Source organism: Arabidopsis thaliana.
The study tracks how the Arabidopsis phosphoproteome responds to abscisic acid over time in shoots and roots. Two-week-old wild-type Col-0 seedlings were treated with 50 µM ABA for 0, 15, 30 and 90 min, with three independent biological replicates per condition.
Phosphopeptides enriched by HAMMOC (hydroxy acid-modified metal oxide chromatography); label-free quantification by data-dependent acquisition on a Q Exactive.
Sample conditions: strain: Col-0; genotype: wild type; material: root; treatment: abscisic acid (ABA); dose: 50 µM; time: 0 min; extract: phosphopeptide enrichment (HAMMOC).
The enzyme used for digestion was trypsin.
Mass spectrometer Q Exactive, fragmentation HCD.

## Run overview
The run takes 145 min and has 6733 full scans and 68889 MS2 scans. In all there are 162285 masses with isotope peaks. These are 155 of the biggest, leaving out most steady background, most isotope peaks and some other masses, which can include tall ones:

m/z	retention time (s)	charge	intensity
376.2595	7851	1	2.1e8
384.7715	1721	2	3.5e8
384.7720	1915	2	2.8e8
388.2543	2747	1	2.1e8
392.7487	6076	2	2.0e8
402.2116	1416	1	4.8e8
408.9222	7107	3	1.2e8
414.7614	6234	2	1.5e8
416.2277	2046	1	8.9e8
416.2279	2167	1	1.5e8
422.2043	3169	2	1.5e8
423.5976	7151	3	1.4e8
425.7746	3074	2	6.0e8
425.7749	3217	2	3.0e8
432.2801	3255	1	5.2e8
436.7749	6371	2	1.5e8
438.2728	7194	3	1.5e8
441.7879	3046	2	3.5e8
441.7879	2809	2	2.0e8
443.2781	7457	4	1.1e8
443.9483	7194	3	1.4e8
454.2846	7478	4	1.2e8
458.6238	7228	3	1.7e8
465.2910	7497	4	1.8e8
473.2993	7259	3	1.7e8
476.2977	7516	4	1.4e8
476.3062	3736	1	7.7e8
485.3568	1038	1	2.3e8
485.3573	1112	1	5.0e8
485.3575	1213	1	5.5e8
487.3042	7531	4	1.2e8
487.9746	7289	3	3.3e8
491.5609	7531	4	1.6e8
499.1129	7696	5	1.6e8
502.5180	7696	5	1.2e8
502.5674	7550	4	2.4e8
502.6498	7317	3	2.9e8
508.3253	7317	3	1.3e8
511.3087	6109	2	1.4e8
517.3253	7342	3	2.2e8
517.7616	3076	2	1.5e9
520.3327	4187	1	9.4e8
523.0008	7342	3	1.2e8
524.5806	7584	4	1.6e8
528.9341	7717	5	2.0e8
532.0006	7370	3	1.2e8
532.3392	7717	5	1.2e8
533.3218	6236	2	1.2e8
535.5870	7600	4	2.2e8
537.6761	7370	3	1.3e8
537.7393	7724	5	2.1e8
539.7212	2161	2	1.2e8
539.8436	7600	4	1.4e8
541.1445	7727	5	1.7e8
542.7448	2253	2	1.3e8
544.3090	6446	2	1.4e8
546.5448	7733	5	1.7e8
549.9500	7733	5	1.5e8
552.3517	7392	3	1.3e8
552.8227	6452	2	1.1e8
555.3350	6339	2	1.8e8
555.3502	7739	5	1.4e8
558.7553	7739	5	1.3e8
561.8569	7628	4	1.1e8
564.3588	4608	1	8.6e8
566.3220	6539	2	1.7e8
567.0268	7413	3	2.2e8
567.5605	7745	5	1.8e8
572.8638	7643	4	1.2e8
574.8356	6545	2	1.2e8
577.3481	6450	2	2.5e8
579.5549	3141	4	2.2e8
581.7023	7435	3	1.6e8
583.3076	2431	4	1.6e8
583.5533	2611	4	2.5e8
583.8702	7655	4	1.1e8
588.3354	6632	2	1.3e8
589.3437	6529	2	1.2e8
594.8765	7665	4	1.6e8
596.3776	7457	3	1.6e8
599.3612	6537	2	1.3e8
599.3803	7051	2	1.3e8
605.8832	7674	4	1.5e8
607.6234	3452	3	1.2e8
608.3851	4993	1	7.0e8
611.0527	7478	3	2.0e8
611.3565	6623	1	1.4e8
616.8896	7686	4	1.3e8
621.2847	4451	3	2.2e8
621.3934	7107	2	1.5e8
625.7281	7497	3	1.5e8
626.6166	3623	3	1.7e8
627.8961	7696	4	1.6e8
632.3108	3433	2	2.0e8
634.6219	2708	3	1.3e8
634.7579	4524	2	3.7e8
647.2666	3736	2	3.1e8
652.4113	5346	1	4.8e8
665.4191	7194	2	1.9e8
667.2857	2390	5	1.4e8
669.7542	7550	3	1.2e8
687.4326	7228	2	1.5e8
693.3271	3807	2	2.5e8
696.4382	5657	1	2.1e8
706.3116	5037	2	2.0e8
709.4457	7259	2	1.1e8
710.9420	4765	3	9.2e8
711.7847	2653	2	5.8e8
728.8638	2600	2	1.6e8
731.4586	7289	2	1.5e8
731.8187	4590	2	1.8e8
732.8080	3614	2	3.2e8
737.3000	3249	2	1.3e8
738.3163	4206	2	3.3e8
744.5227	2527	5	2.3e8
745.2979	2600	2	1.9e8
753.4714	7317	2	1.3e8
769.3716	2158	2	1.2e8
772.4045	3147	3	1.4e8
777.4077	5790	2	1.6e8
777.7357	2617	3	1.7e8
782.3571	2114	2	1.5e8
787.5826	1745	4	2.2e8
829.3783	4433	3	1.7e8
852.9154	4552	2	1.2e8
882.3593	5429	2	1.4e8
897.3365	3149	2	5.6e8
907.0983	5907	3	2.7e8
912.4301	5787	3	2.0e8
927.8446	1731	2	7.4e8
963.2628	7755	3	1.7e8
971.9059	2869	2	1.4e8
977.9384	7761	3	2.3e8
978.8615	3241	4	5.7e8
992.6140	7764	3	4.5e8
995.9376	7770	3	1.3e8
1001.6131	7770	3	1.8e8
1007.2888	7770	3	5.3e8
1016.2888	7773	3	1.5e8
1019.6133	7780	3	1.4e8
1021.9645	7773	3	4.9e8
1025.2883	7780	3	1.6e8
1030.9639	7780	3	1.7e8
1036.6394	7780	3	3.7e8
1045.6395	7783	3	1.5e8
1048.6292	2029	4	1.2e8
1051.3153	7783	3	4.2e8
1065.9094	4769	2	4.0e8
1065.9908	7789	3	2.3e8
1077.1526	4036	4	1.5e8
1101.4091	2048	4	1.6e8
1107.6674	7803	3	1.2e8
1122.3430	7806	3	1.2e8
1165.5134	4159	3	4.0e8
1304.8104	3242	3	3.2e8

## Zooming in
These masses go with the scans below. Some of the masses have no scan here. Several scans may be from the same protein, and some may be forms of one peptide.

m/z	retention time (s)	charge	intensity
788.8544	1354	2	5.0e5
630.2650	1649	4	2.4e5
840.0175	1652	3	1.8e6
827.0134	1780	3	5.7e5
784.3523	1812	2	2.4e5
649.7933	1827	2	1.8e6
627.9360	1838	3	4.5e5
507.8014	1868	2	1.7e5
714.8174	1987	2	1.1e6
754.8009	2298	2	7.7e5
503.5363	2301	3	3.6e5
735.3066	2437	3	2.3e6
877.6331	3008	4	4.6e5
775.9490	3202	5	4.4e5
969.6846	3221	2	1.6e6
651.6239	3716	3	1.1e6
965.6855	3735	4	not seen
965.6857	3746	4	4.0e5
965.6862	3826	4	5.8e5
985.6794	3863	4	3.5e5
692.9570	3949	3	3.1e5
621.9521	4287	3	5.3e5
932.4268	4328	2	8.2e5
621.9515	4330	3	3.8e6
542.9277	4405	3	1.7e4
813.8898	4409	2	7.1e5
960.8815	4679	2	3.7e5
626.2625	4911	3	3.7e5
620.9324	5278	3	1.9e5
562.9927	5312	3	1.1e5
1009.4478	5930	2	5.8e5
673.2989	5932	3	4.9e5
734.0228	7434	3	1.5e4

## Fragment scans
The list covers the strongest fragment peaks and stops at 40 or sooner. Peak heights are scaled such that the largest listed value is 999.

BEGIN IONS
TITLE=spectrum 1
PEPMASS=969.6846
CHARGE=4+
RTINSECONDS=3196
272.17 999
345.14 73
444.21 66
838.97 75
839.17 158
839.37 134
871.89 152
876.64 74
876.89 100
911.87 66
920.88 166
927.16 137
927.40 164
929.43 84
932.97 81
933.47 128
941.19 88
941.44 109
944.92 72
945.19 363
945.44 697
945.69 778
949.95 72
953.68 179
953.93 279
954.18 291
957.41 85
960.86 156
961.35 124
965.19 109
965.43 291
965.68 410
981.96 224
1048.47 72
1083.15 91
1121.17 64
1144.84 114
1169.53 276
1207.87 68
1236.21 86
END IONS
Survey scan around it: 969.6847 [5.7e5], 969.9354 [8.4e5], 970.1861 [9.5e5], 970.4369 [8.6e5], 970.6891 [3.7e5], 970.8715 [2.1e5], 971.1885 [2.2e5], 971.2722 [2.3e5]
Matches:
1. VASDAADESEHSSEQGQGKPLANSLSSAHLQSM[Oxidation]GT[Phospho]PR (prob. 45%)
2. VASDAADESEHSSEQGQGKPLANSLSSAHLQS[Phospho]M[Oxidation]GTPR (prob. 10%)
Same sequence; the site is what is uncertain.
Protein: hypothetical protein (AT9943_LOCUS1192, A0A7G2DVA8), if the peptide is right
Ion assignments, assuming the first: y2 (272.17), internal-SEQ (345.14), b5 (444.21), y16++ (876.89), y35++++ (927.16), y35++++ iso1 (927.40), y18-H3PO4++ (932.97), y18-H3PO4++ iso1 (933.47), y36++++ (944.92), prec-H3PO4++++ (945.19), prec-H3PO4++++ iso1 (945.44), prec-H3PO4++++ iso2 (945.69), prec-CH4SO++++ (953.68), prec-CH4SO++++ iso1 (953.93), prec-CH4SO++++ iso2 (954.18), b19++ (957.41), prec-NH3++++ (965.43), prec-NH3++++ iso1 (965.68), y18++ (981.96), y31+++ (1121.17), y32+++ (1144.84)

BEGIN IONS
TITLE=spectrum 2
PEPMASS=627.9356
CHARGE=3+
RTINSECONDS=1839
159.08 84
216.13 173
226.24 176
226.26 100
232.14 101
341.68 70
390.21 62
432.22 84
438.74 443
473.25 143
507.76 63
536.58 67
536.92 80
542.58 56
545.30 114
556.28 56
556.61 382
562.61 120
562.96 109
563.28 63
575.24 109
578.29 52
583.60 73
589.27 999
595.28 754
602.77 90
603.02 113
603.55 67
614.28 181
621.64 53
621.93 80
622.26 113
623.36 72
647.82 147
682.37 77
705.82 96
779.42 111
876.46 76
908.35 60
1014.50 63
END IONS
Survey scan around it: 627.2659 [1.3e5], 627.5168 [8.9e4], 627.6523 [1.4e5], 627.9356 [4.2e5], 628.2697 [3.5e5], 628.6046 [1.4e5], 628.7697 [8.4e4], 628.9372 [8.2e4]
Matches:
1. SASKS[Phospho]NPSS[Phospho]PPHLAEGR (prob. 75%)
2. SAS[Phospho]KSNPSS[Phospho]PPHLAEGR (prob. 15%)
Same sequence; the site is what is uncertain.
Protein: Phospholipase-like protein (PEARLI 4) family protein (C24_LOCUS8322, A0A5S9WZT4)
Ion assignments, assuming the first: b2 (159.08), internal-SK (216.13), y2 (232.14), y6++ (341.68), y7++ (390.21), y4 (432.22), y8++ (438.74), y9-H3PO4++ (473.25), y5 (545.30), y15+++ (575.24), prec-H3PO4+++ (595.28), y11++ (614.28), prec-H2O+++ (621.93), prec-NH3+++ (622.26), y6 (682.37), y13-H3PO4++ (705.82), y7 (779.42), y8 (876.46), b9-H3PO4 (908.35)

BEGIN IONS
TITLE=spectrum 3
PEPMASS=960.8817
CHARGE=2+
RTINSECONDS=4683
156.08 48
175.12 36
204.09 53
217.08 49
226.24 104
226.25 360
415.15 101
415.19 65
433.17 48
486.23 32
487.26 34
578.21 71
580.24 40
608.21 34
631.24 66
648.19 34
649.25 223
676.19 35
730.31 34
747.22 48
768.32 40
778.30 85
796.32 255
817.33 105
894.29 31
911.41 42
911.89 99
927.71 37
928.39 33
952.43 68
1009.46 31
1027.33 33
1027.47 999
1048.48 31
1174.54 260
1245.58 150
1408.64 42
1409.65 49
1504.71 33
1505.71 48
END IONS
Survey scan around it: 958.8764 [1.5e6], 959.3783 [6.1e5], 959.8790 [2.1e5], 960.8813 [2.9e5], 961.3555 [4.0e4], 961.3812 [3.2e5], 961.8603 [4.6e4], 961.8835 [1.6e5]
Matches:
1. SES[Phospho]EYAFPISDEQTTH (prob. 85%)
2. S[Phospho]ESEYAFPISDEQTTH (prob. 10%)
Same sequence; the site is what is uncertain.
Protein: Phospholipase-like protein (PEARLI 4) family protein (C24_LOCUS8322, A0A5S9WZT4)
Ion assignments, assuming the first: y1 (156.08), b2 (217.08), b4-H3PO4 (415.15), y4 (486.23), b5-H3PO4 (578.21), a5 (648.19), b6-H3PO4 (649.25), b5 (676.19), y6 (730.31), b6 (747.22), b7-H3PO4 (796.32), y7 (817.33), b7 (894.29), prec-H3PO4++ (911.89), y9-H2O (1009.46), y9 (1027.47), y10 (1174.54), y11 (1245.58), y12 (1408.64), y12 iso1 (1409.65)

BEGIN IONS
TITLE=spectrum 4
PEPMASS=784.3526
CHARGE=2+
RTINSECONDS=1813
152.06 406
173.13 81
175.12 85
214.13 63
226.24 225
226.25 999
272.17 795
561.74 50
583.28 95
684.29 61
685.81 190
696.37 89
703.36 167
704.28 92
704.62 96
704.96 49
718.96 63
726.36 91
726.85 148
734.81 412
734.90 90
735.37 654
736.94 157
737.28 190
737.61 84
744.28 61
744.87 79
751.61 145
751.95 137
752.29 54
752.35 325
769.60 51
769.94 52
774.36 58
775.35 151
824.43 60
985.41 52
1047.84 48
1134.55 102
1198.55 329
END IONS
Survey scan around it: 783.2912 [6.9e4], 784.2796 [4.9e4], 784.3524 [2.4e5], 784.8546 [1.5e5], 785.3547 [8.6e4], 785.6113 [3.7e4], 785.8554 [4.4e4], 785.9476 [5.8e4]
Matches:
1. SLSSAHLQSM[Oxidation]GT[Phospho]PR (prob. 80%)
2. SLSSAHLQS[Phospho]M[Oxidation]GTPR (prob. 20%)
Same sequence; the site is what is uncertain.
Protein: hypothetical protein (AT9943_LOCUS1192, A0A7G2DVA8)
Ion assignments, assuming the first: a2 (173.13), y1 (175.12), y2 (272.17), y9++ (561.74), b6 (583.28), y12++ (684.29), b7 (696.37), prec-H3PO4++ (735.37), y6 (744.28), prec-CH4SO++ (752.35), y7-H3PO4 (774.36), prec-H2O++ (775.35), b8 (824.43), y8 (985.41), b12-H3PO4 (1198.55)

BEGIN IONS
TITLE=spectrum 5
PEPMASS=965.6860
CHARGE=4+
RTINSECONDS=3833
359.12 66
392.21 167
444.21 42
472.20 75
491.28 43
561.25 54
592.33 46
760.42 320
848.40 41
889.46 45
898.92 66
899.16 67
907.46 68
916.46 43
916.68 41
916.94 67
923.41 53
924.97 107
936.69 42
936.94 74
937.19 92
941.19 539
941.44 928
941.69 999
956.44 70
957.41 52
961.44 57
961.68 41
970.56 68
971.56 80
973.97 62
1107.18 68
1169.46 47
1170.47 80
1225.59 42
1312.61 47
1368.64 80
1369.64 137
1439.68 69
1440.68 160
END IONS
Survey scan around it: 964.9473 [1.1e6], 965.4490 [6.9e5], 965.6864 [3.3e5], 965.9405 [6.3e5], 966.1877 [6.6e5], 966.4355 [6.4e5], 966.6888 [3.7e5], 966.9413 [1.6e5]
Matches:
1. VASDAADESEHSSEQGQGKPLANSLSSAHLQSMGT[Phospho]PR (prob. 15%)
2. VASDAADESEHSSEQGQGKPLANSLSS[Phospho]AHLQSMGTPR (prob. 15%)
3. VASDAADESEHSSEQGQGKPLANSLSSAHLQS[Phospho]MGTPR (prob. 10%)
4. VASDAADESEHSSEQGQGKPLANSLS[Phospho]SAHLQSMGTPR (prob. 10%)
Same sequence; the site is what is uncertain.
Protein: hypothetical protein (AT9943_LOCUS1192, A0A7G2DVA8), if the peptide is right
Ion assignments, assuming the first: b5 (444.21), y17-NH3++ (916.94), y18-H3PO4++ (924.97), prec-H3PO4++++ (941.19), prec-H3PO4++++ iso1 (941.44), prec-H3PO4++++ iso2 (941.69), b19++ (957.41), prec-NH3++++ (961.44), y18++ (973.97), b28-H2O++ (1368.64)

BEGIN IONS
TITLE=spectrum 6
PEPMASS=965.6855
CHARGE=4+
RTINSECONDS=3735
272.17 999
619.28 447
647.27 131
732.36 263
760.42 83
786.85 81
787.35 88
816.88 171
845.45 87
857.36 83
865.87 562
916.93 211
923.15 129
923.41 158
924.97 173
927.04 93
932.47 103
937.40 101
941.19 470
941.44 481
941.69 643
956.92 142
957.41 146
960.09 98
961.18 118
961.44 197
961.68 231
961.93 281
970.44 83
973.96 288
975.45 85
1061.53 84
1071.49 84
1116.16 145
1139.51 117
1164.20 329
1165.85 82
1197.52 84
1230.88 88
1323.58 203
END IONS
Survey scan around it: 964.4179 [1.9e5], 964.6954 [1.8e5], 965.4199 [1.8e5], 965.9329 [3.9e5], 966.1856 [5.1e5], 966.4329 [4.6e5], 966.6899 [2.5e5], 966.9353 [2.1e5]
Matches:
1. VASDAADESEHSSEQGQGKPLANSLSSAHLQSMGT[Phospho]PR (prob. 45%)
2. VASDAADESEHSSEQGQGKPLANSLSSAHLQS[Phospho]MGTPR (prob. 15%)
Same sequence; the site is what is uncertain.
Protein: hypothetical protein (AT9943_LOCUS1192, A0A7G2DVA8), if the peptide is right
Ion assignments, assuming the first: y2 (272.17), y17-NH3++ (916.93), y35++++ (923.15), y35++++ iso1 (923.41), y18-H3PO4++ (924.97), prec-H3PO4++++ (941.19), prec-H3PO4++++ iso1 (941.44), prec-H3PO4++++ iso2 (941.69), b19++ (957.41), prec-H2O++++ (961.18), prec-NH3++++ (961.44), prec-NH3++++ iso1 (961.68), prec-NH3++++ iso2 (961.93), y18++ (973.96), y32+++ (1139.51)

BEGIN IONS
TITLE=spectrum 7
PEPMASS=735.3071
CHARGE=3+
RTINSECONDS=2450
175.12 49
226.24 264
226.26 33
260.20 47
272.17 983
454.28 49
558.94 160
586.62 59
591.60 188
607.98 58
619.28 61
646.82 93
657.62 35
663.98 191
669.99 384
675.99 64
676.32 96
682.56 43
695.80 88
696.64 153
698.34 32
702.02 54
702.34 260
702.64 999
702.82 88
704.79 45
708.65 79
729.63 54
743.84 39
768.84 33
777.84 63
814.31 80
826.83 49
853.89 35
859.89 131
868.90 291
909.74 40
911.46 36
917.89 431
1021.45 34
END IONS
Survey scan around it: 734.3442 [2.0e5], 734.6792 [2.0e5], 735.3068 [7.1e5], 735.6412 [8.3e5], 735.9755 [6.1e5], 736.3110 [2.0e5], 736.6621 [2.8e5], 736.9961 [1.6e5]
Matches:
1. YS[Phospho]TPERPREPDEDVT[Phospho]PR (prob. 50%)
2. YST[Phospho]PERPREPDEDVT[Phospho]PR (prob. 30%)
3. Y[Phospho]STPERPREPDEDVT[Phospho]PR (prob. 5%)
Same sequence; the site is what is uncertain.
Protein: Phospholipase-like protein (PEARLI 4) family protein (C24_LOCUS8322, A0A5S9WZT4)
Ion assignments, assuming the first: y1 (175.12), y2 (272.17), y4-H3PO4 (454.28), y14+++ (591.60), y11-H3PO4++ (646.82), y11++ (695.80), y6-H3PO4 (698.34), prec-H3PO4+++ (702.64), b11++ (704.79), prec-NH3+++ (729.63), b13-H3PO4++ (777.84), b6 (814.31), b13++ (826.83), b15-H3PO4++ (917.89)

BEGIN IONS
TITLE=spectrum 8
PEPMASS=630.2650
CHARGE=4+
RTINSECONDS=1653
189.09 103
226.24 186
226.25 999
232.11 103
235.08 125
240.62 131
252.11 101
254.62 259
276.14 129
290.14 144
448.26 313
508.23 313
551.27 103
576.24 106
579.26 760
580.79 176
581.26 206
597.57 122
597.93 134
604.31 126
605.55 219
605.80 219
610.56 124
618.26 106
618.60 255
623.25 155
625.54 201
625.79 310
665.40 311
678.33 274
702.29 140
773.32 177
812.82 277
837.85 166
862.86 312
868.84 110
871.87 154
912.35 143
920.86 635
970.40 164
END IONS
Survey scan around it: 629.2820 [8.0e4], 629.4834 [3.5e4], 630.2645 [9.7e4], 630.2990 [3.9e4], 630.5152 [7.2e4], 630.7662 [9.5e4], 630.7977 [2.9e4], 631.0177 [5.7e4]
Matches:
1. GHQNAAVSENQNHDDGAASS[Phospho]PGFK (prob. 80%)
2. GHQNAAVSENQNHDDGAAS[Phospho]SPGFK (prob. 10%)
Same sequence; the site is what is uncertain.
Protein: 4-hydroxyphenylpyruvate dioxygenase (HPD, P93836)
Ion assignments, assuming the first: internal-NH (252.11), b5++ (254.62), b6++ (290.14), y4 (448.26), b5 (508.23), a6 (551.27), b6 (579.26), y6-H3PO4 (604.31), b7 (678.33), y6 (702.29), y7 (773.32), y15++ (812.82), b16++ (837.85), y17-H3PO4++ (871.87), y17-NH3++ (912.35), y17++ (920.86), y18++ (970.40)

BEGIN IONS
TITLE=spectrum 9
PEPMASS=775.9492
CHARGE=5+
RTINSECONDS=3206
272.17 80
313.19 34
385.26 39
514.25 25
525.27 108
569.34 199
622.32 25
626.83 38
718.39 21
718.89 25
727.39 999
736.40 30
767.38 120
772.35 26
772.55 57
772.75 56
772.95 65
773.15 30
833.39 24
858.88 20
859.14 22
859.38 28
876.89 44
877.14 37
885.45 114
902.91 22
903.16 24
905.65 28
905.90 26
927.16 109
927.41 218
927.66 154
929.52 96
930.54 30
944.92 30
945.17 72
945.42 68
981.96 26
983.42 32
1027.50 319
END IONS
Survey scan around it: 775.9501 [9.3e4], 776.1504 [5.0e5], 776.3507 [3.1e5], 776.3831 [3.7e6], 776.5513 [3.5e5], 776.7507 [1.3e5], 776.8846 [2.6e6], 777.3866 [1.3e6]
Matches:
1. VASDAADESEHSSEQGQGKPLANSLSSAHLQSM[Oxidation]GT[Phospho]PR (prob. 25%)
2. VASDAADESEHSSEQGQGKPLANSLSSAHLQS[Phospho]M[Oxidation]GTPR (prob. 15%)
3. VASDAADESEHSSEQGQGKPLANSLSS[Phospho]AHLQSM[Oxidation]GTPR (prob. 5%)
Same sequence; the site is what is uncertain.
Protein: hypothetical protein (AT9943_LOCUS1192, A0A7G2DVA8), if the peptide is right
Ion assignments, assuming the first: y2 (272.17), prec-H2O^5 (772.35), prec-NH3^5 (772.55), prec-NH3^5 iso1 (772.75), prec-NH3^5 iso2 (772.95), prec-NH3^5 iso3 (773.15), y16++ (876.89), y18++ (981.96)

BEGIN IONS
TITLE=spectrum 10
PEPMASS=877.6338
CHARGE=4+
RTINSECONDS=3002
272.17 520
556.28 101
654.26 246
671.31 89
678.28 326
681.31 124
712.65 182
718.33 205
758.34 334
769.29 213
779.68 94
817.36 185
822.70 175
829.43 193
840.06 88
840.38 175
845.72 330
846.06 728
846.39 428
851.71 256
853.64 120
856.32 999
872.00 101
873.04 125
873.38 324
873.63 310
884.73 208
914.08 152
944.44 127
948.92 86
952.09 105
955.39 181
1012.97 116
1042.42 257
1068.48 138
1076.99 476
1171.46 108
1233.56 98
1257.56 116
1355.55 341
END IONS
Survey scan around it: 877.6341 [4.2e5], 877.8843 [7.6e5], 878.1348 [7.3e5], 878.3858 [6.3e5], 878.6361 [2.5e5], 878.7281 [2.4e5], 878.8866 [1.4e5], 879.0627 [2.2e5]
Matches: no peptide assigned

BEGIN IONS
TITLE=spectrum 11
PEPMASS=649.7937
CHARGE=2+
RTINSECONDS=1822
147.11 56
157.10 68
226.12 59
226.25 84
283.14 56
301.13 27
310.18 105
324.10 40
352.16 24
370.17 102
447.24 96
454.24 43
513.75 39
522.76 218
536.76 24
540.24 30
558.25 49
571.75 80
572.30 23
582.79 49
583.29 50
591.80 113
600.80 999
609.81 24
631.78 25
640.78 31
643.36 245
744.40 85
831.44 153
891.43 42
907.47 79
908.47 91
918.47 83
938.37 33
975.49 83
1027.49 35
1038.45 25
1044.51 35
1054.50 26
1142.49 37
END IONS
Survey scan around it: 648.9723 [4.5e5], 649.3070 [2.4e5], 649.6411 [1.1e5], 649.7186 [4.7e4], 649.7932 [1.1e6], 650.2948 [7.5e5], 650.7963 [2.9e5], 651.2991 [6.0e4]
Matches:
1. GVS[Phospho]GSSTPVHYK (prob. 99%)
Protein: Phospholipase-like protein (PEARLI 4) family protein (C24_LOCUS8322, A0A5S9WZT4)
Ion assignments: y1 (147.11), b2 (157.10), b3-H3PO4 (226.12), b4-H3PO4 (283.14), internal-HY (301.13), y2 (310.18), b3 (324.10), b5-H3PO4 (370.17), y3 (447.24), y10-H3PO4++ (522.76), b7-H3PO4 (558.25), y10++ (571.75), y11-H3PO4++ (572.30), prec-H3PO4++ (600.80), prec-H2O++ (640.78), y5 (643.36), y6 (744.40), y7 (831.44), b10-H3PO4 (891.43), y8 (918.47), y9 (975.49), y10-H3PO4 (1044.51), b11-H3PO4 (1054.50), y10 (1142.49)

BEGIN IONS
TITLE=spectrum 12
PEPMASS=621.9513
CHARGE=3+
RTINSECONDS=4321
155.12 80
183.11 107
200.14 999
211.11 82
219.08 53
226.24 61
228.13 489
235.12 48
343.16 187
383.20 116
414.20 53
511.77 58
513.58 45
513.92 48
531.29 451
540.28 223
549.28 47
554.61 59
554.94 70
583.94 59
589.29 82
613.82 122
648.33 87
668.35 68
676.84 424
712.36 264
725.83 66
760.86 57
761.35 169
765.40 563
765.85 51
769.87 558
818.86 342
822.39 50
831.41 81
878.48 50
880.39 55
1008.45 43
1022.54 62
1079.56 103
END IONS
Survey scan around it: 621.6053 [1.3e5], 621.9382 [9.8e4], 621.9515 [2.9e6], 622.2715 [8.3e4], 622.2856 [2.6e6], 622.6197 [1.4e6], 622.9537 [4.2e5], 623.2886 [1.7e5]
Matches:
1. NLDAGS[Phospho]FGGSLPHPASTR (prob. 99%)
Protein: Protein kinase domain-containing protein (AXX17_At4g02560, A0A178V2X7)
Ion assignments: a2 (200.14), b2-NH3 (211.11), b2 (228.13), internal-PH (235.12), b3 (343.16), y7++ (383.20), b4 (414.20), y10++ (511.77), y5 (531.29), y11++ (540.28), prec-H3PO4+++ (589.29), y12++ (613.82), y13-H3PO4++ (648.33), y6 (668.35), y14-H3PO4++ (676.84), y15-H3PO4++ (712.36), y14++ (725.83), y15++ (761.35), y7 (765.40), y16-H3PO4++ (769.87), y16++ (818.86), y8 (878.48), y10 (1022.54), y11 (1079.56)

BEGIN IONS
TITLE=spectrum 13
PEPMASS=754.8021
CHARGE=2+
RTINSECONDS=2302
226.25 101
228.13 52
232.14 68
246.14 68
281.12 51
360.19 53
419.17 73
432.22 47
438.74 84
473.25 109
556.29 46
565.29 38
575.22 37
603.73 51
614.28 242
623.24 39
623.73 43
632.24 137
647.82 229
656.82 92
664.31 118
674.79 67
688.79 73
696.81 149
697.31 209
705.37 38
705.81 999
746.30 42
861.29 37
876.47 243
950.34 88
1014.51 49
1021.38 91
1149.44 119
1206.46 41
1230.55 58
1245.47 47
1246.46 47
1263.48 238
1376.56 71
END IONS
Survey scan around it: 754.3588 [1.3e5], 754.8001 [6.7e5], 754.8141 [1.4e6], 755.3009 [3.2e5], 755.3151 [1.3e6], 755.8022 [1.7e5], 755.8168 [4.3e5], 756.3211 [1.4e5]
Matches:
1. S[Phospho]NPSS[Phospho]PPHLAEGR (prob. 98%)
Protein: Phospholipase-like protein (PEARLI 4) family protein (C24_LOCUS8322, A0A5S9WZT4)
Ion assignments: y2 (232.14), b3-H3PO4 (281.12), y4 (432.22), y8++ (438.74), y9-H3PO4++ (473.25), y11-H3PO4++ (565.29), y11++ (614.28), prec-H3PO4++ (705.81), y8 (876.47)

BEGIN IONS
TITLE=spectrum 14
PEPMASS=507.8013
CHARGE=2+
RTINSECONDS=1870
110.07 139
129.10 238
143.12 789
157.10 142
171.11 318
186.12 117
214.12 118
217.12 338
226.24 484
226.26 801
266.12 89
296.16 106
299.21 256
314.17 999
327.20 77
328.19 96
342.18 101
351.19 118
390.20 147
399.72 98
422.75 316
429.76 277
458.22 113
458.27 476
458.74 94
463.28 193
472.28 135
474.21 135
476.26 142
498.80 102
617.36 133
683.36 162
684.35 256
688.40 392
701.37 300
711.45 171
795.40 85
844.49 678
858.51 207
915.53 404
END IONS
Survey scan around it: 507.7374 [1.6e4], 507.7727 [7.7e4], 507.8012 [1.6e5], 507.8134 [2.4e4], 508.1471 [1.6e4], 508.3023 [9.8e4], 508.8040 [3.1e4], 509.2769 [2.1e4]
Matches:
1. VAVGALLSER (prob. 98%)
Protein: Protein NPG1 (NPG1, Q8GZN1)
Ion assignments: a2 (143.12), b2 (171.11), a4 (299.21), b4 (327.20), y8++ (422.75), y9++ (458.27), prec-H2O++ (498.80), y5 (617.36), y6 (688.40), y8 (844.49), y9 (915.53)

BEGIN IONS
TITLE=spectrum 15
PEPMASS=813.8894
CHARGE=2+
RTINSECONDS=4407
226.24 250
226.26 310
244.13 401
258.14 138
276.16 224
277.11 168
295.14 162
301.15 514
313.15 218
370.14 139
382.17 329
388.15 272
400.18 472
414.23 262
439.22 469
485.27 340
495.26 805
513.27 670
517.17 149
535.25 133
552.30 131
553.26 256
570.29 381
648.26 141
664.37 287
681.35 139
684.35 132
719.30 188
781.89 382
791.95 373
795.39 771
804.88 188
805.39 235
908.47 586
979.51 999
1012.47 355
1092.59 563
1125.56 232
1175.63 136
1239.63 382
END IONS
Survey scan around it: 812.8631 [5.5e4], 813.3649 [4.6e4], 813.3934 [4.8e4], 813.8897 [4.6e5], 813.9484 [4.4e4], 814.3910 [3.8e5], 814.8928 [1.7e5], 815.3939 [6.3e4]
Matches:
1. SN[Deamidated]GQM[Oxidation]LAINEIYEK (prob. 98%)
Protein: Large ribosomal subunit protein eL20y (RPL18AB, P51418)
Ion assignments: y2-H2O (258.14), y2 (276.16), b4-H2O (370.14), b4 (388.15), y3 (439.22), b5-H2O (517.17), y4 (552.30), b6 (648.26), y5 (681.35), y11++ (684.35), b7 (719.30), prec-CH4SO++ (781.89), y6 (795.39), prec-H2O++ (804.88), prec-H2O++ iso1 (805.39), y7 (908.47), y8 (979.51), y9 (1092.59), y10-CH4SO (1175.63), y10 (1239.63)

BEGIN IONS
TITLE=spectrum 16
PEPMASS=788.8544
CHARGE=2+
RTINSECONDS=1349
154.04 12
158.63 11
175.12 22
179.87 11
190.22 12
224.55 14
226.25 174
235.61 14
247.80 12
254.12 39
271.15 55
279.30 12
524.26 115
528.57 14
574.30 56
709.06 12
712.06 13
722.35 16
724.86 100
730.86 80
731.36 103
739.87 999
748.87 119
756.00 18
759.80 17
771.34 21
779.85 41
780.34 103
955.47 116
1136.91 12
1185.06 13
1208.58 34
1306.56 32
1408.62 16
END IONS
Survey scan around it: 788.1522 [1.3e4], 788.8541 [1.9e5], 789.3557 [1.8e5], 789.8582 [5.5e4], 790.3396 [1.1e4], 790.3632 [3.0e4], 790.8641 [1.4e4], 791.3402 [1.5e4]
Matches:
1. NRPSS[Phospho]PFHPSQSR (prob. 80%)
2. NRPS[Phospho]SPFHPSQSR (prob. 10%)
Same sequence; the site is what is uncertain.
Protein: Phospholipase-like protein (PEARLI 4) family protein (C24_LOCUS8322, A0A5S9WZT4)
Ion assignments, assuming the first: y1 (175.12), b2-NH3 (254.12), b2 (271.15), b5-H3PO4 (524.26), y5 (574.30), prec-H3PO4++ (739.87), prec-H2O++ (779.85), prec-NH3++ (780.34), y8 (955.47), y11-H3PO4 (1208.58), y11 (1306.56)

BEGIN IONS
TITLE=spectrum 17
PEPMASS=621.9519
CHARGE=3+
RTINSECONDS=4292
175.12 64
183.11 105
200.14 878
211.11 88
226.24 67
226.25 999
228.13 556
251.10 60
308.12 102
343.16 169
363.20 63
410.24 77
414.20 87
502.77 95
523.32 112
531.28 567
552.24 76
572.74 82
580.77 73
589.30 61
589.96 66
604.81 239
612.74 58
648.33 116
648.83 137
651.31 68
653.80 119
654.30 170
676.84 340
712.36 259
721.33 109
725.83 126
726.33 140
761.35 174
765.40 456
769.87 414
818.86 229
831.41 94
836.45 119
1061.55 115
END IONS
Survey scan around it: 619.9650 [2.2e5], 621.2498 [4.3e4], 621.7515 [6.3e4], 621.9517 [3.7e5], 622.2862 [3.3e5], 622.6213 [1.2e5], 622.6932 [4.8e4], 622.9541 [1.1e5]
The same precursor as scan 12 and at about the same time. A modification may sit on another residue here, which would move the fragments between the two sites. Recurring here: scan 12's b2, b3, b4, y5, y7, y14++, y15++ and y16++.
Matches:
1. NLDAGSFGGS[Phospho]LPHPASTR (prob. 99%)
Protein: Protein kinase domain-containing protein (AXX17_At4g02560, A0A178V2X7)
Ion assignments: y1 (175.12), a2 (200.14), b2-NH3 (211.11), b2 (228.13), b3 (343.16), y3 (363.20), b4 (414.20), y10-H3PO4++ (502.77), y5 (531.28), y12-H3PO4++ (604.81), y13-H3PO4++ (648.33), y13-H3PO4++ iso1 (648.83), y12++ (653.80), y12++ iso1 (654.30), y14-H3PO4++ (676.84), y15-H3PO4++ (712.36), y14++ (725.83), y14++ iso1 (726.33), y15++ (761.35), y7 (765.40), y16-H3PO4++ (769.87), y16++ (818.86), y11-H3PO4 (1061.55)

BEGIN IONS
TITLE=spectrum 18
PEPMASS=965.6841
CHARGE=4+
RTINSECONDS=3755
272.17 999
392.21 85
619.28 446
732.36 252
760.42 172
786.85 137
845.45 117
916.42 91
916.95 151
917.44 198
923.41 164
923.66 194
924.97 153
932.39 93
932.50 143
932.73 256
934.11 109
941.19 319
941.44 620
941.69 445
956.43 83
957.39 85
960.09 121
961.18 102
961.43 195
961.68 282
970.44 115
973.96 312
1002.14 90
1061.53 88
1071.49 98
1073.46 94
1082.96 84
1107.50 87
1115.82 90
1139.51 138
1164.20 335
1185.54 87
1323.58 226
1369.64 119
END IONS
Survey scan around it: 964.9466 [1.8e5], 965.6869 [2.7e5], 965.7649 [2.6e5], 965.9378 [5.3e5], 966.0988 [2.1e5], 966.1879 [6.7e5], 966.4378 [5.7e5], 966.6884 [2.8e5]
Matches:
1. VASDAADESEHSSEQGQGKPLANSLSSAHLQSMGT[Phospho]PR (prob. 45%)
2. VASDAADESEHSSEQGQGKPLANSLSSAHLQS[Phospho]MGTPR (prob. 10%)
Same sequence; the site is what is uncertain.
Protein: hypothetical protein (AT9943_LOCUS1192, A0A7G2DVA8), if the peptide is right
Ion assignments, assuming the first: y2 (272.17), y18-H3PO4++ (924.97), prec-H3PO4++++ (941.19), prec-H3PO4++++ iso1 (941.44), prec-H3PO4++++ iso2 (941.69), prec-H2O++++ (961.18), prec-NH3++++ (961.43), prec-NH3++++ iso1 (961.68), y18++ (973.96), b30+++ (1002.14), y31+++ (1115.82), y32+++ (1139.51)

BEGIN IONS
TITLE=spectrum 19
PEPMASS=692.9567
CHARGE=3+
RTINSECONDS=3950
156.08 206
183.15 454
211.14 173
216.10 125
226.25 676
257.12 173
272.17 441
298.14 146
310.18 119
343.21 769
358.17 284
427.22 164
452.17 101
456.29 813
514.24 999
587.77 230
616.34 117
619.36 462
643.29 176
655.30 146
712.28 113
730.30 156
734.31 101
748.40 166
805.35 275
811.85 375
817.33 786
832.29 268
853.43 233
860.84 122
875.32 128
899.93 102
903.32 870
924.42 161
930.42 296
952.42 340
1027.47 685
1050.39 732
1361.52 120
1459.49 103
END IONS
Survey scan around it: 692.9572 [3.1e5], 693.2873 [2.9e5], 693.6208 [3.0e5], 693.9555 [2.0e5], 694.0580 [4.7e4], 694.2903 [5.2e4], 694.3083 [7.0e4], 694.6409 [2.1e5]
Compared with scan 3, the neutral mass is about 156.10 Da heavier. Shared peaks include that scan's y1, y6, y7 and y9. Moved by the same mass: scan 3's b5 to 832.29 (b6 here), b6 to 903.32 (b7 here), b7 to 1050.39 (b8 here).
Matches:
1. RSES[Phospho]EYAFPISDEQTTH (prob. 65%)
2. RS[Phospho]ESEYAFPISDEQTTH (prob. 35%)
Same sequence; the site is what is uncertain.
Protein: Phospholipase-like protein (PEARLI 4) family protein (C24_LOCUS8322, A0A5S9WZT4)
Ion assignments, assuming the first: y1 (156.08), internal-PI-CO (183.15), internal-PI (211.14), y2 (257.12), y3 (358.17), b7++ (452.17), y9++ (514.24), y10++ (587.77), y6 (730.30), b6-H3PO4 (734.31), b7-H3PO4 (805.35), y7 (817.33), b6 (832.29), b7 (903.32), y8 (930.42), b8-H3PO4 (952.42), y9 (1027.47), b8 (1050.39)

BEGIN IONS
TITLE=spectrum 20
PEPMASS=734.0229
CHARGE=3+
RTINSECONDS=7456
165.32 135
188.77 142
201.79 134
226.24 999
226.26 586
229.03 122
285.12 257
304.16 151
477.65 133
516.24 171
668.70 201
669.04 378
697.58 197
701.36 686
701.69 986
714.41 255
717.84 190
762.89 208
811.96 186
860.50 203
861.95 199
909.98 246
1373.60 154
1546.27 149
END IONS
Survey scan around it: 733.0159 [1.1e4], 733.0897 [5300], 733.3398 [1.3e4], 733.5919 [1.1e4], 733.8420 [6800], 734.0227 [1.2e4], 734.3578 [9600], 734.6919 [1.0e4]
Matches: no reliable match

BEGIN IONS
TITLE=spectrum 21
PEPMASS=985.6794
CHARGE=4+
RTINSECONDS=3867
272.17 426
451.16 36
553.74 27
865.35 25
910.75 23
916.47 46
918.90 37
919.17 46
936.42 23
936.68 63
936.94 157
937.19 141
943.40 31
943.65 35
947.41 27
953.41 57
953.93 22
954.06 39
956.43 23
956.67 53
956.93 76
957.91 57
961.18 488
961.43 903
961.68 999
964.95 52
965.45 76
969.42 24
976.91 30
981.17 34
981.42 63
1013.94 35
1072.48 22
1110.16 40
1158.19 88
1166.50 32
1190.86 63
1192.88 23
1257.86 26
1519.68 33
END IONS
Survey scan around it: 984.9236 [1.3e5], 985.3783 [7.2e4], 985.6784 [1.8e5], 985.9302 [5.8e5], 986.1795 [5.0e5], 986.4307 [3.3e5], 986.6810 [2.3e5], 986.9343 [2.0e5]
Matches:
1. VASDAADESEHSSEQGQGKPLANS[Phospho]LSSAHLQSMGT[Phospho]PR (prob. 15%)
2. VASDAADESEHSSEQGQGKPLANSLS[Phospho]SAHLQSMGT[Phospho]PR (prob. 15%)
3. VASDAADESEHSSEQGQGKPLANSLSS[Phospho]AHLQSMGT[Phospho]PR (prob. 10%)
Same sequence; the site is what is uncertain.
Protein: hypothetical protein (AT9943_LOCUS1192, A0A7G2DVA8), if the peptide is right
Ion assignments, assuming the first: y2 (272.17), y9++ (553.74), prec-H3PO4++++ (961.18), prec-H3PO4++++ iso1 (961.43), prec-H3PO4++++ iso2 (961.68), y18-H3PO4++ (964.95), y18-H3PO4++ iso1 (965.45), y8 (969.42), prec-H2O++++ (981.17), prec-NH3++++ (981.42), y18++ (1013.94)

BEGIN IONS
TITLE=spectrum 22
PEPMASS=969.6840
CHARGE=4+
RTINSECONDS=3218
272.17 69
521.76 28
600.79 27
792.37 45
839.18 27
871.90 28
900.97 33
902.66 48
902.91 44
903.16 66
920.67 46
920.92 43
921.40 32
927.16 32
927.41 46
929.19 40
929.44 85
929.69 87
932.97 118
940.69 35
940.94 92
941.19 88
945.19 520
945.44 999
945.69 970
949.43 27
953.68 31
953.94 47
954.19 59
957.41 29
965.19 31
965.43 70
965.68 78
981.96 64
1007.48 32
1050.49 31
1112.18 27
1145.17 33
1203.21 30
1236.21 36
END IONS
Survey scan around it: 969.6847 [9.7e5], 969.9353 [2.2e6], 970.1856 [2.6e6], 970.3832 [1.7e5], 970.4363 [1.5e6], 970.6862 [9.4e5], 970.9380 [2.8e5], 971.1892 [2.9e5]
Matches:
1. VASDAADESEHSSEQGQGKPLANSLS[Phospho]SAHLQSM[Oxidation]GTPR (prob. 25%)
2. VASDAADESEHSSEQGQGKPLANS[Phospho]LSSAHLQSM[Oxidation]GTPR (prob. 25%)
3. VASDAADESEHSSEQGQGKPLANSLSS[Phospho]AHLQSM[Oxidation]GTPR (prob. 5%)
Same sequence; the site is what is uncertain.
Protein: hypothetical protein (AT9943_LOCUS1192, A0A7G2DVA8), if the peptide is right
Ion assignments, assuming the first: y2 (272.17), y9++ (521.76), y11++ (600.79), y7 (792.37), y35++++ (927.16), y35++++ iso1 (927.41), y18-H3PO4++ (932.97), prec-H3PO4++++ (945.19), prec-H3PO4++++ iso1 (945.44), prec-H3PO4++++ iso2 (945.69), prec-CH4SO++++ (953.68), prec-CH4SO++++ iso1 (953.94), prec-CH4SO++++ iso2 (954.19), b19++ (957.41), prec-H2O++++ (965.19), prec-NH3++++ (965.43), prec-NH3++++ iso1 (965.68), y18++ (981.96)

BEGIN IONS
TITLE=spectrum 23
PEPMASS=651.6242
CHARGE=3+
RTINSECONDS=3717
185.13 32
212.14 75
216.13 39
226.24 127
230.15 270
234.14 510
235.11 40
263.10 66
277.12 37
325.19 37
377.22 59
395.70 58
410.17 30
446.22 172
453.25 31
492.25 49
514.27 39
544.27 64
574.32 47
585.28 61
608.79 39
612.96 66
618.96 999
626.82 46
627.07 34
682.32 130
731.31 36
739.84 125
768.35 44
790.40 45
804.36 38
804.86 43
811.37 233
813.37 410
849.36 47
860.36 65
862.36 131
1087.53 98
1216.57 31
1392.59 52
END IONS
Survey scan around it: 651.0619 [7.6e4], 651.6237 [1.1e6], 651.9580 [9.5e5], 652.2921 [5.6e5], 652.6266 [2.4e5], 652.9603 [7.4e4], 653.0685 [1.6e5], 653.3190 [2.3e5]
Matches:
1. TKFDFELS[Phospho]DSEKPDSK (prob. 99%)
Protein: Histone-lysine N-methyltransferase ATX5 (ATX5, Q8GZ42)
Ion assignments: b2-H2O (212.14), y2-H2O (216.13), b2 (230.15), y2 (234.14), internal-FD-CO (235.11), internal-FD (263.10), internal-FE (277.12), b3 (377.22), y7++ (395.70), internal-FDF (410.17), y4 (446.22), b4 (492.25), y10-H3PO4++ (544.27), y5 (574.32), y11-H3PO4++ (608.79), prec-H3PO4+++ (618.96), y12-H3PO4++ (682.32), y12++ (731.31), y13-H3PO4++ (739.84), b6 (768.35), y7 (790.40), b14-H3PO4++ (811.37), y14-H3PO4++ (813.37), b14++ (860.36), y14++ (862.36), y10-H3PO4 (1087.53), y11-H3PO4 (1216.57)

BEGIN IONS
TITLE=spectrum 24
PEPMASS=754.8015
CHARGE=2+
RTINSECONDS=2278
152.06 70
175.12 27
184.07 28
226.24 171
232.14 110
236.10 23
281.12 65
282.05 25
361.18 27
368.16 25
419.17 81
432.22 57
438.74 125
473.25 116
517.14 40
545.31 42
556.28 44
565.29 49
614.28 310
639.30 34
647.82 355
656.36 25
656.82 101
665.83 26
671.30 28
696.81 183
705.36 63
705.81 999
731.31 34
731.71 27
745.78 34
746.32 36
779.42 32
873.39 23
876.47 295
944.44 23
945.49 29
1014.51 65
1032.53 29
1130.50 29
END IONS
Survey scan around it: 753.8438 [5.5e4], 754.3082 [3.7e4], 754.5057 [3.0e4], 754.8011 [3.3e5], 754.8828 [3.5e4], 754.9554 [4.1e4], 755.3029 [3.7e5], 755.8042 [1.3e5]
The same precursor as scan 13 and at about the same time. Shared peaks include scan 13's y2, y4, y8, y8++ and y11++.
Matches:
1. S[Phospho]NPSS[Phospho]PPHLAEGR (prob. 99%)
Protein: Phospholipase-like protein (PEARLI 4) family protein (C24_LOCUS8322, A0A5S9WZT4)
Ion assignments: y1 (175.12), b2-H3PO4 (184.07), y2 (232.14), b3-H3PO4 (281.12), b2 (282.05), y3 (361.18), b4-H3PO4 (368.16), y4 (432.22), y8++ (438.74), y9-H3PO4++ (473.25), y5 (545.31), y11-H3PO4++ (565.29), y11++ (614.28), y12++ (671.30), prec-H3PO4++ (705.81), y7 (779.42), y8 (876.47), y9-H3PO4 (945.49), y10-H3PO4 (1032.53), y10 (1130.50)

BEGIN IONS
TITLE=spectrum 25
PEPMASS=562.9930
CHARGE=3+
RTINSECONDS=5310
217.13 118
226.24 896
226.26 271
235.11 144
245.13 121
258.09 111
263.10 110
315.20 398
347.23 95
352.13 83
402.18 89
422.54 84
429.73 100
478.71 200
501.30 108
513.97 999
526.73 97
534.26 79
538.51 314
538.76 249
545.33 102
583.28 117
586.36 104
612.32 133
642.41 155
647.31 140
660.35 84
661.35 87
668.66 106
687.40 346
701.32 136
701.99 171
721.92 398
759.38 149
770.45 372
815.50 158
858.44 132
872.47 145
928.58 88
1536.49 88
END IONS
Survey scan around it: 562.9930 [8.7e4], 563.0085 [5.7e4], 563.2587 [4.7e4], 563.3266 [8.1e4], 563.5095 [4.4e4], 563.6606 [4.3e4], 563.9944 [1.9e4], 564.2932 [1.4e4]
Matches:
1. FPC[Carbamidomethyl]IQIIKTATVPAK (prob. 99%)
Protein: Large ribosomal subunit protein eL20y (RPL18AB, P51418) (or a close relative)
Ion assignments: a2 (217.13), b2 (245.13), y3 (315.20), internal-C[Carbamidomethyl]IQ (402.18), y14+++ (513.97), y6 (586.36), internal-PC[Carbamidomethyl]IQI (612.32), y7 (687.40), y13++ (721.92), b6 (759.38), y14++ (770.45), y8 (815.50), b7 (872.47), y9 (928.58)

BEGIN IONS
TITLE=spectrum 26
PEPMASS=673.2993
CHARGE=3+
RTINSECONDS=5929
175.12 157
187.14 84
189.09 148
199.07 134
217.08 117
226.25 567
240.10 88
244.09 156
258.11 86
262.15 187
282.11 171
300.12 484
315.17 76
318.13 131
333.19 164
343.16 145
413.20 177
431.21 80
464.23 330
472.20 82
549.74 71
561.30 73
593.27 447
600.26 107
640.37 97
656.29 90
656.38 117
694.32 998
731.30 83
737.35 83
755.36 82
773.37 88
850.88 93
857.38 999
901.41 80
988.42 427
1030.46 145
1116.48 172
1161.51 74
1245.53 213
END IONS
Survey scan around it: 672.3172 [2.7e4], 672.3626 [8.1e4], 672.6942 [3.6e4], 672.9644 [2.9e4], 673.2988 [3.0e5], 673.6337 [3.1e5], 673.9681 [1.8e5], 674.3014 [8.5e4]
Matches:
1. DTTLN[Deamidated]GAVEQMYTEMASR (prob. 95%)
Protein: Large ribosomal subunit protein eL20y (RPL18AB, P51418) (or a close relative)
Ion assignments: y1 (175.12), a2 (189.09), b2-H2O (199.07), b2 (217.08), internal-EQ-H2O (240.10), internal-N[Deamidated]GA (244.09), internal-EQ (258.11), y2 (262.15), b3-H2O (300.12), b3 (318.13), y3 (333.19), internal-N[Deamidated]GAV (343.16), b4-H2O (413.20), b4 (431.21), y4 (464.23), y9-H2O++ (549.74), y5 (593.27), b7-H2O (656.29), y6 (694.32), b8-H2O (755.36), b8 (773.37), y15++ (850.88), y7 (857.38), y16++ (901.41), y8 (988.42), b10 (1030.46), y9 (1116.48), b11 (1161.51), y10 (1245.53)

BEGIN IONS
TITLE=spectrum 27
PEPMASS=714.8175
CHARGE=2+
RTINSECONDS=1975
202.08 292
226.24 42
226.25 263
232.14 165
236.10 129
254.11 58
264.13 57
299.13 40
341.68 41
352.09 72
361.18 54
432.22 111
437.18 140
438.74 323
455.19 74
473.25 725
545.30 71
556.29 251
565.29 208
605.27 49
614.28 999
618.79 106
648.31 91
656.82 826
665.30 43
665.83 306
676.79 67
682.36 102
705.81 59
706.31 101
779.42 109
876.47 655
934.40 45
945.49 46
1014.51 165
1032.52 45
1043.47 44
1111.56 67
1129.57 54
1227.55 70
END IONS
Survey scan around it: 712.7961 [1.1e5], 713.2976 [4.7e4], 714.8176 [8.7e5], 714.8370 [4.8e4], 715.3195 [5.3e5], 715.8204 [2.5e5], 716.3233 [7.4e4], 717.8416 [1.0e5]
Relative to scan 24, this peptide measures about 79.97 Da lighter. The peaks in common include scan 24's y2, y3, y4, y5, y7, y8, y8++ and y11++. Moved by the same mass: scan 24's b2 to 202.08.
Matches:
1. SNPSS[Phospho]PPHLAEGR (prob. 99%)
Protein: Phospholipase-like protein (PEARLI 4) family protein (C24_LOCUS8322, A0A5S9WZT4)
Ion assignments: b2 (202.08), y2 (232.14), b3 (299.13), y6++ (341.68), internal-PSS[Phospho] (352.09), y3 (361.18), y4 (432.22), y8++ (438.74), b5-H3PO4 (455.19), y9-H3PO4++ (473.25), y5 (545.30), y11-H3PO4++ (565.29), y11-H2O++ (605.27), y11++ (614.28), prec-H3PO4++ (665.83), y6 (682.36), prec-H2O++ (705.81), prec-NH3++ (706.31), y7 (779.42), y8 (876.47), y9-H3PO4 (945.49), y10-H3PO4 (1032.52), y9 (1043.47), y11-H3PO4 (1129.57), y11 (1227.55)

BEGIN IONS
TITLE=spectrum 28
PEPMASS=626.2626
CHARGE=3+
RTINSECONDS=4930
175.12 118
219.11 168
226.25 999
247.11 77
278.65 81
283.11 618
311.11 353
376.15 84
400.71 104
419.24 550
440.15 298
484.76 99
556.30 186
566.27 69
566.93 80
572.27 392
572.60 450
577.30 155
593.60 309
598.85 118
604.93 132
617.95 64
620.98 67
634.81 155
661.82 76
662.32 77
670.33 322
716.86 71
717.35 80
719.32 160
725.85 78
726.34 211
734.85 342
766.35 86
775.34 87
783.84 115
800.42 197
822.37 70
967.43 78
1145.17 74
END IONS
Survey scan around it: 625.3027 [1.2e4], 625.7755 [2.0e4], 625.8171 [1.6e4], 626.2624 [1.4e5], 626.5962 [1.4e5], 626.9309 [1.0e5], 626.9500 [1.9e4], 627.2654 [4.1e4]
Matches:
1. M[Oxidation]YEADANVS[Phospho]PFHPFR (prob. 99%)
Protein: Phospholipase-like protein (PEARLI 4) family protein (C24_LOCUS8322, A0A5S9WZT4)
Ion assignments: y1 (175.12), b2-CH4SO (247.11), y4++ (278.65), a2 (283.11), b2 (311.11), b3-CH4SO (376.15), y6++ (400.71), y3 (419.24), b3 (440.15), y8-H3PO4++ (484.76), y4 (556.30), y10-H3PO4++ (577.30), prec-H3PO4+++ (593.60), prec-CH4SO+++ (604.93), y11-H3PO4++ (634.81), y12-H3PO4++ (670.33), y12++ (719.32), y13-H3PO4++ (734.85), y13++ (783.84), y6 (800.42), y7 (967.43)

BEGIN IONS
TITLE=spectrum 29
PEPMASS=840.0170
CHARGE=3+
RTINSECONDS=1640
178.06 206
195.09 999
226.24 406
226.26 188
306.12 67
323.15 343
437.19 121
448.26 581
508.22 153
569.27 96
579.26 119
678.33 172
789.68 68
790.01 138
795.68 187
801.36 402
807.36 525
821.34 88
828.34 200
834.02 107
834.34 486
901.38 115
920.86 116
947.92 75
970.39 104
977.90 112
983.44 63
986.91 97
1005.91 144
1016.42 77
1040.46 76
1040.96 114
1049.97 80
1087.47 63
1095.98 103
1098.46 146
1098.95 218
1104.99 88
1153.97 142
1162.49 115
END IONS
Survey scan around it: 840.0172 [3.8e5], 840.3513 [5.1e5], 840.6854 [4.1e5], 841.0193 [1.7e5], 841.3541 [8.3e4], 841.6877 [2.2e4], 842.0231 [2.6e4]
Matches:
1. GHQNAAVSENQNHDDGAASS[Phospho]PGFK (prob. 65%)
2. GHQNAAVSENQNHDDGAAS[Phospho]SPGFK (prob. 20%)
Same sequence; the site is what is uncertain.
Protein: 4-hydroxyphenylpyruvate dioxygenase (HPD, P93836)
Ion assignments, assuming the first: b2 (195.09), b3-NH3 (306.12), b3 (323.15), b4 (437.19), y4 (448.26), b5 (508.22), b6 (579.26), b7 (678.33), prec-H3PO4+++ (807.36), prec-H2O+++ (834.02), prec-NH3+++ (834.34), y9 (901.38), y17++ (920.86), y18++ (970.39), b20-H3PO4++ (986.91), y19++ (1005.91), y21++ (1098.46), y21++ iso1 (1098.95), y22-NH3++ (1153.97), y22++ (1162.49)

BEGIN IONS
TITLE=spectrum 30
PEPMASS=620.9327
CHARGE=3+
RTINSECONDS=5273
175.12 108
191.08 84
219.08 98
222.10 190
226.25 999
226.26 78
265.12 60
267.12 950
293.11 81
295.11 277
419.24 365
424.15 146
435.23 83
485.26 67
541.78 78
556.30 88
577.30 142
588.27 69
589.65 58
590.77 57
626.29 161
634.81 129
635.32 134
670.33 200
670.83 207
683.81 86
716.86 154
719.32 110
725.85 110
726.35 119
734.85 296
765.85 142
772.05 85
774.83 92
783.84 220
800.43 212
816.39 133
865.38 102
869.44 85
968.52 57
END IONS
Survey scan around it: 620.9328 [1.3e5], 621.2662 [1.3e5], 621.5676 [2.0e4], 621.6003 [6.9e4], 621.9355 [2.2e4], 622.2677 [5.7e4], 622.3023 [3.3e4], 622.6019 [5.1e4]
Against scan 28, this peptide measures about 15.99 Da lighter. Shared peaks include scan 28's y1, y3, y4, y6, y12++ and y13++. Shifted by that mass: scan 28's b2 to 295.11, b3 to 424.15.
Matches:
1. MYEADANVS[Phospho]PFHPFR (prob. 99%)
Protein: Phospholipase-like protein (PEARLI 4) family protein (C24_LOCUS8322, A0A5S9WZT4)
Ion assignments: y1 (175.12), internal-YE-CO (265.12), a2 (267.12), internal-YE (293.11), b2 (295.11), y3 (419.24), b3 (424.15), y7-H3PO4++ (435.23), y9-H3PO4++ (541.78), y4 (556.30), y10-H3PO4++ (577.30), prec-H3PO4+++ (588.27), y9++ (590.77), y10++ (626.29), y11-H3PO4++ (634.81), y11-H3PO4++ iso1 (635.32), y12-H3PO4++ (670.33), y12-H3PO4++ iso1 (670.83), y11++ (683.81), y12++ (719.32), y13-H3PO4++ (734.85), y13-H2O++ (774.83), y13++ (783.84), y6 (800.43), y14-H3PO4++ (816.39), y14++ (865.38), y7-H3PO4 (869.44), y8-H3PO4 (968.52)

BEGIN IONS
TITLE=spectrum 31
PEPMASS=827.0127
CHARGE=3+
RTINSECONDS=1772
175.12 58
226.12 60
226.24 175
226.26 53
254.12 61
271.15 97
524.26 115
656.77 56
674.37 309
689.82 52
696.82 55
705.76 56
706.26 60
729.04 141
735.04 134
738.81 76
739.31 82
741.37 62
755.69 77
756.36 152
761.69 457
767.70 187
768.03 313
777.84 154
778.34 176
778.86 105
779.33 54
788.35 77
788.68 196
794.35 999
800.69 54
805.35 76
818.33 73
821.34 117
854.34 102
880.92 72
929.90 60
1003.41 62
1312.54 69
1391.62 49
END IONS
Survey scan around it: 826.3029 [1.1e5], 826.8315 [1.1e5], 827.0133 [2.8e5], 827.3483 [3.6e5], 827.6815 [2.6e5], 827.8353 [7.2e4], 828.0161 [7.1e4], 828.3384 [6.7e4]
Matches:
1. NRPSS[Phospho]PFHPSQS[Phospho]RS[Phospho]PPPHAR (prob. 30%)
2. NRPSS[Phospho]PFHPS[Phospho]QSRS[Phospho]PPPHAR (prob. 30%)
3. NRPS[Phospho]SPFHPSQS[Phospho]RS[Phospho]PPPHAR (prob. 10%)
4. NRPS[Phospho]SPFHPS[Phospho]QSRS[Phospho]PPPHAR (prob. 10%)
Same sequence; the site is what is uncertain.
Protein: Phospholipase-like protein (PEARLI 4) family protein (C24_LOCUS8322, A0A5S9WZT4)
Ion assignments, assuming the first: y1 (175.12), b2-NH3 (254.12), b2 (271.15), b5-H3PO4 (524.26), y6 (674.37), y12-H3PO4++ (689.82), y12++ (738.81), y12++ iso1 (739.31), prec-H3PO4+++ (794.35), prec-NH3+++ (821.34), b14-H3PO4++ (854.34), b8 (1003.41)

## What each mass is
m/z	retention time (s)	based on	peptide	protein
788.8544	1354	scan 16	NRPSS[Phospho]PFHPSQSR (site uncertain)	Phospholipase-like protein (PEARLI 4) family protein (A0A5S9WZT4)
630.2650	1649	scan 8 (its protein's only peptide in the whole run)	GHQNAAVSENQNHDDGAASS[Phospho]PGFK (site uncertain)	HPD (rests on one peptide)
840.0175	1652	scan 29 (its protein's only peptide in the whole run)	GHQNAAVSENQNHDDGAASS[Phospho]PGFK (site uncertain)	HPD (rests on one peptide)
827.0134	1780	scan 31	NRPSS[Phospho]PFHPSQS[Phospho]RS[Phospho]PPPHAR (site uncertain)	Phospholipase-like protein (PEARLI 4) family protein (A0A5S9WZT4)
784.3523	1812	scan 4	SLSSAHLQSM[Oxidation]GT[Phospho]PR (site uncertain)	hypothetical protein (A0A7G2DVA8)
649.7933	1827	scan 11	GVS[Phospho]GSSTPVHYK	Phospholipase-like protein (PEARLI 4) family protein (A0A5S9WZT4)
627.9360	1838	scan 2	SASKS[Phospho]NPSS[Phospho]PPHLAEGR (site uncertain)	Phospholipase-like protein (PEARLI 4) family protein (A0A5S9WZT4)
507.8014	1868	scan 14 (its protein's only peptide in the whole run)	VAVGALLSER	NPG1 (rests on one peptide)
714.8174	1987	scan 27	SNPSS[Phospho]PPHLAEGR	Phospholipase-like protein (PEARLI 4) family protein (A0A5S9WZT4)
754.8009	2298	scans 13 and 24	S[Phospho]NPSS[Phospho]PPHLAEGR	Phospholipase-like protein (PEARLI 4) family protein (A0A5S9WZT4)
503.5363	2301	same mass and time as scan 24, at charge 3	S[Phospho]NPSS[Phospho]PPHLAEGR	Phospholipase-like protein (PEARLI 4) family protein (A0A5S9WZT4)
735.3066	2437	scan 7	YS[Phospho]TPERPREPDEDVT[Phospho]PR (site uncertain)	Phospholipase-like protein (PEARLI 4) family protein (A0A5S9WZT4)
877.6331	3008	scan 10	unassigned	-
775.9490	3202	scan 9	VASDAADESEHSSEQGQGKPLANSLSSAHLQSM[Oxidation]GT[Phospho]PR (only a guess)	hypothetical protein (A0A7G2DVA8), if the peptide is right
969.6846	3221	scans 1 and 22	VASDAADESEHSSEQGQGKPLANSLSSAHLQSM[Oxidation]GT[Phospho]PR (only a guess)	hypothetical protein (A0A7G2DVA8), if the peptide is right
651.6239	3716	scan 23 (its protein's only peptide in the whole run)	TKFDFELS[Phospho]DSEKPDSK	ATX5 (rests on one peptide)
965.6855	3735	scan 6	VASDAADESEHSSEQGQGKPLANSLSSAHLQSMGT[Phospho]PR (only a guess)	hypothetical protein (A0A7G2DVA8), if the peptide is right
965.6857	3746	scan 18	VASDAADESEHSSEQGQGKPLANSLSSAHLQSMGT[Phospho]PR (only a guess)	hypothetical protein (A0A7G2DVA8), if the peptide is right
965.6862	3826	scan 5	VASDAADESEHSSEQGQGKPLANSLSSAHLQSMGT[Phospho]PR (only a guess)	hypothetical protein (A0A7G2DVA8), if the peptide is right
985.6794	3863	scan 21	VASDAADESEHSSEQGQGKPLANS[Phospho]LSSAHLQSMGT[Phospho]PR (only a guess)	hypothetical protein (A0A7G2DVA8), if the peptide is right
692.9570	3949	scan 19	RSES[Phospho]EYAFPISDEQTTH (site uncertain)	Phospholipase-like protein (PEARLI 4) family protein (A0A5S9WZT4)
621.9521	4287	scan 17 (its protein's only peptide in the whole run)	NLDAGSFGGS[Phospho]LPHPASTR	Protein kinase domain-containing protein (A0A178V2X7) (rests on one peptide)
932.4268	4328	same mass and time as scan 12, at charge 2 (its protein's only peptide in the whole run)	NLDAGS[Phospho]FGGSLPHPASTR	Protein kinase domain-containing protein (A0A178V2X7) (rests on one peptide)
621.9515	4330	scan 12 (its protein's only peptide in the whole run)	NLDAGS[Phospho]FGGSLPHPASTR	Protein kinase domain-containing protein (A0A178V2X7) (rests on one peptide)
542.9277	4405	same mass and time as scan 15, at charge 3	SN[Deamidated]GQM[Oxidation]LAINEIYEK	RPL18AB
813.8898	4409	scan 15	SN[Deamidated]GQM[Oxidation]LAINEIYEK	RPL18AB
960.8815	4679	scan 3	SES[Phospho]EYAFPISDEQTTH (site uncertain)	Phospholipase-like protein (PEARLI 4) family protein (A0A5S9WZT4)
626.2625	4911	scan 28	M[Oxidation]YEADANVS[Phospho]PFHPFR	Phospholipase-like protein (PEARLI 4) family protein (A0A5S9WZT4)
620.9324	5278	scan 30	MYEADANVS[Phospho]PFHPFR	Phospholipase-like protein (PEARLI 4) family protein (A0A5S9WZT4)
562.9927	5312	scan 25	FPC[Carbamidomethyl]IQIIKTATVPAK	RPL18AB (or a close relative)
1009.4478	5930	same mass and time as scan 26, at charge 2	DTTLN[Deamidated]GAVEQMYTEMASR	RPL18AB (or a close relative)
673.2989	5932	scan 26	DTTLN[Deamidated]GAVEQMYTEMASR	RPL18AB (or a close relative)
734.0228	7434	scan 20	unassigned	-

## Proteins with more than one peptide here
- Scans 2, 3, 7, 11, 13, 16, 19, 24, 27, 28, 30 and 31: 9 peptides of Phospholipase-like protein (PEARLI 4) family protein (C24_LOCUS8322, A0A5S9WZT4). These scans cover residues 49-65, 76-92, 115-131, 164-178, 209-228 and 299-310 of its 547 residues.
- Scans 15, 25 and 26: 3 peptides of Large ribosomal subunit protein eL20y (RPL18AB, P51418). These scans cover residues 56-69, 98-115 and 120-134 of its 178 residues. 2 of the peptides could also come from a close relative.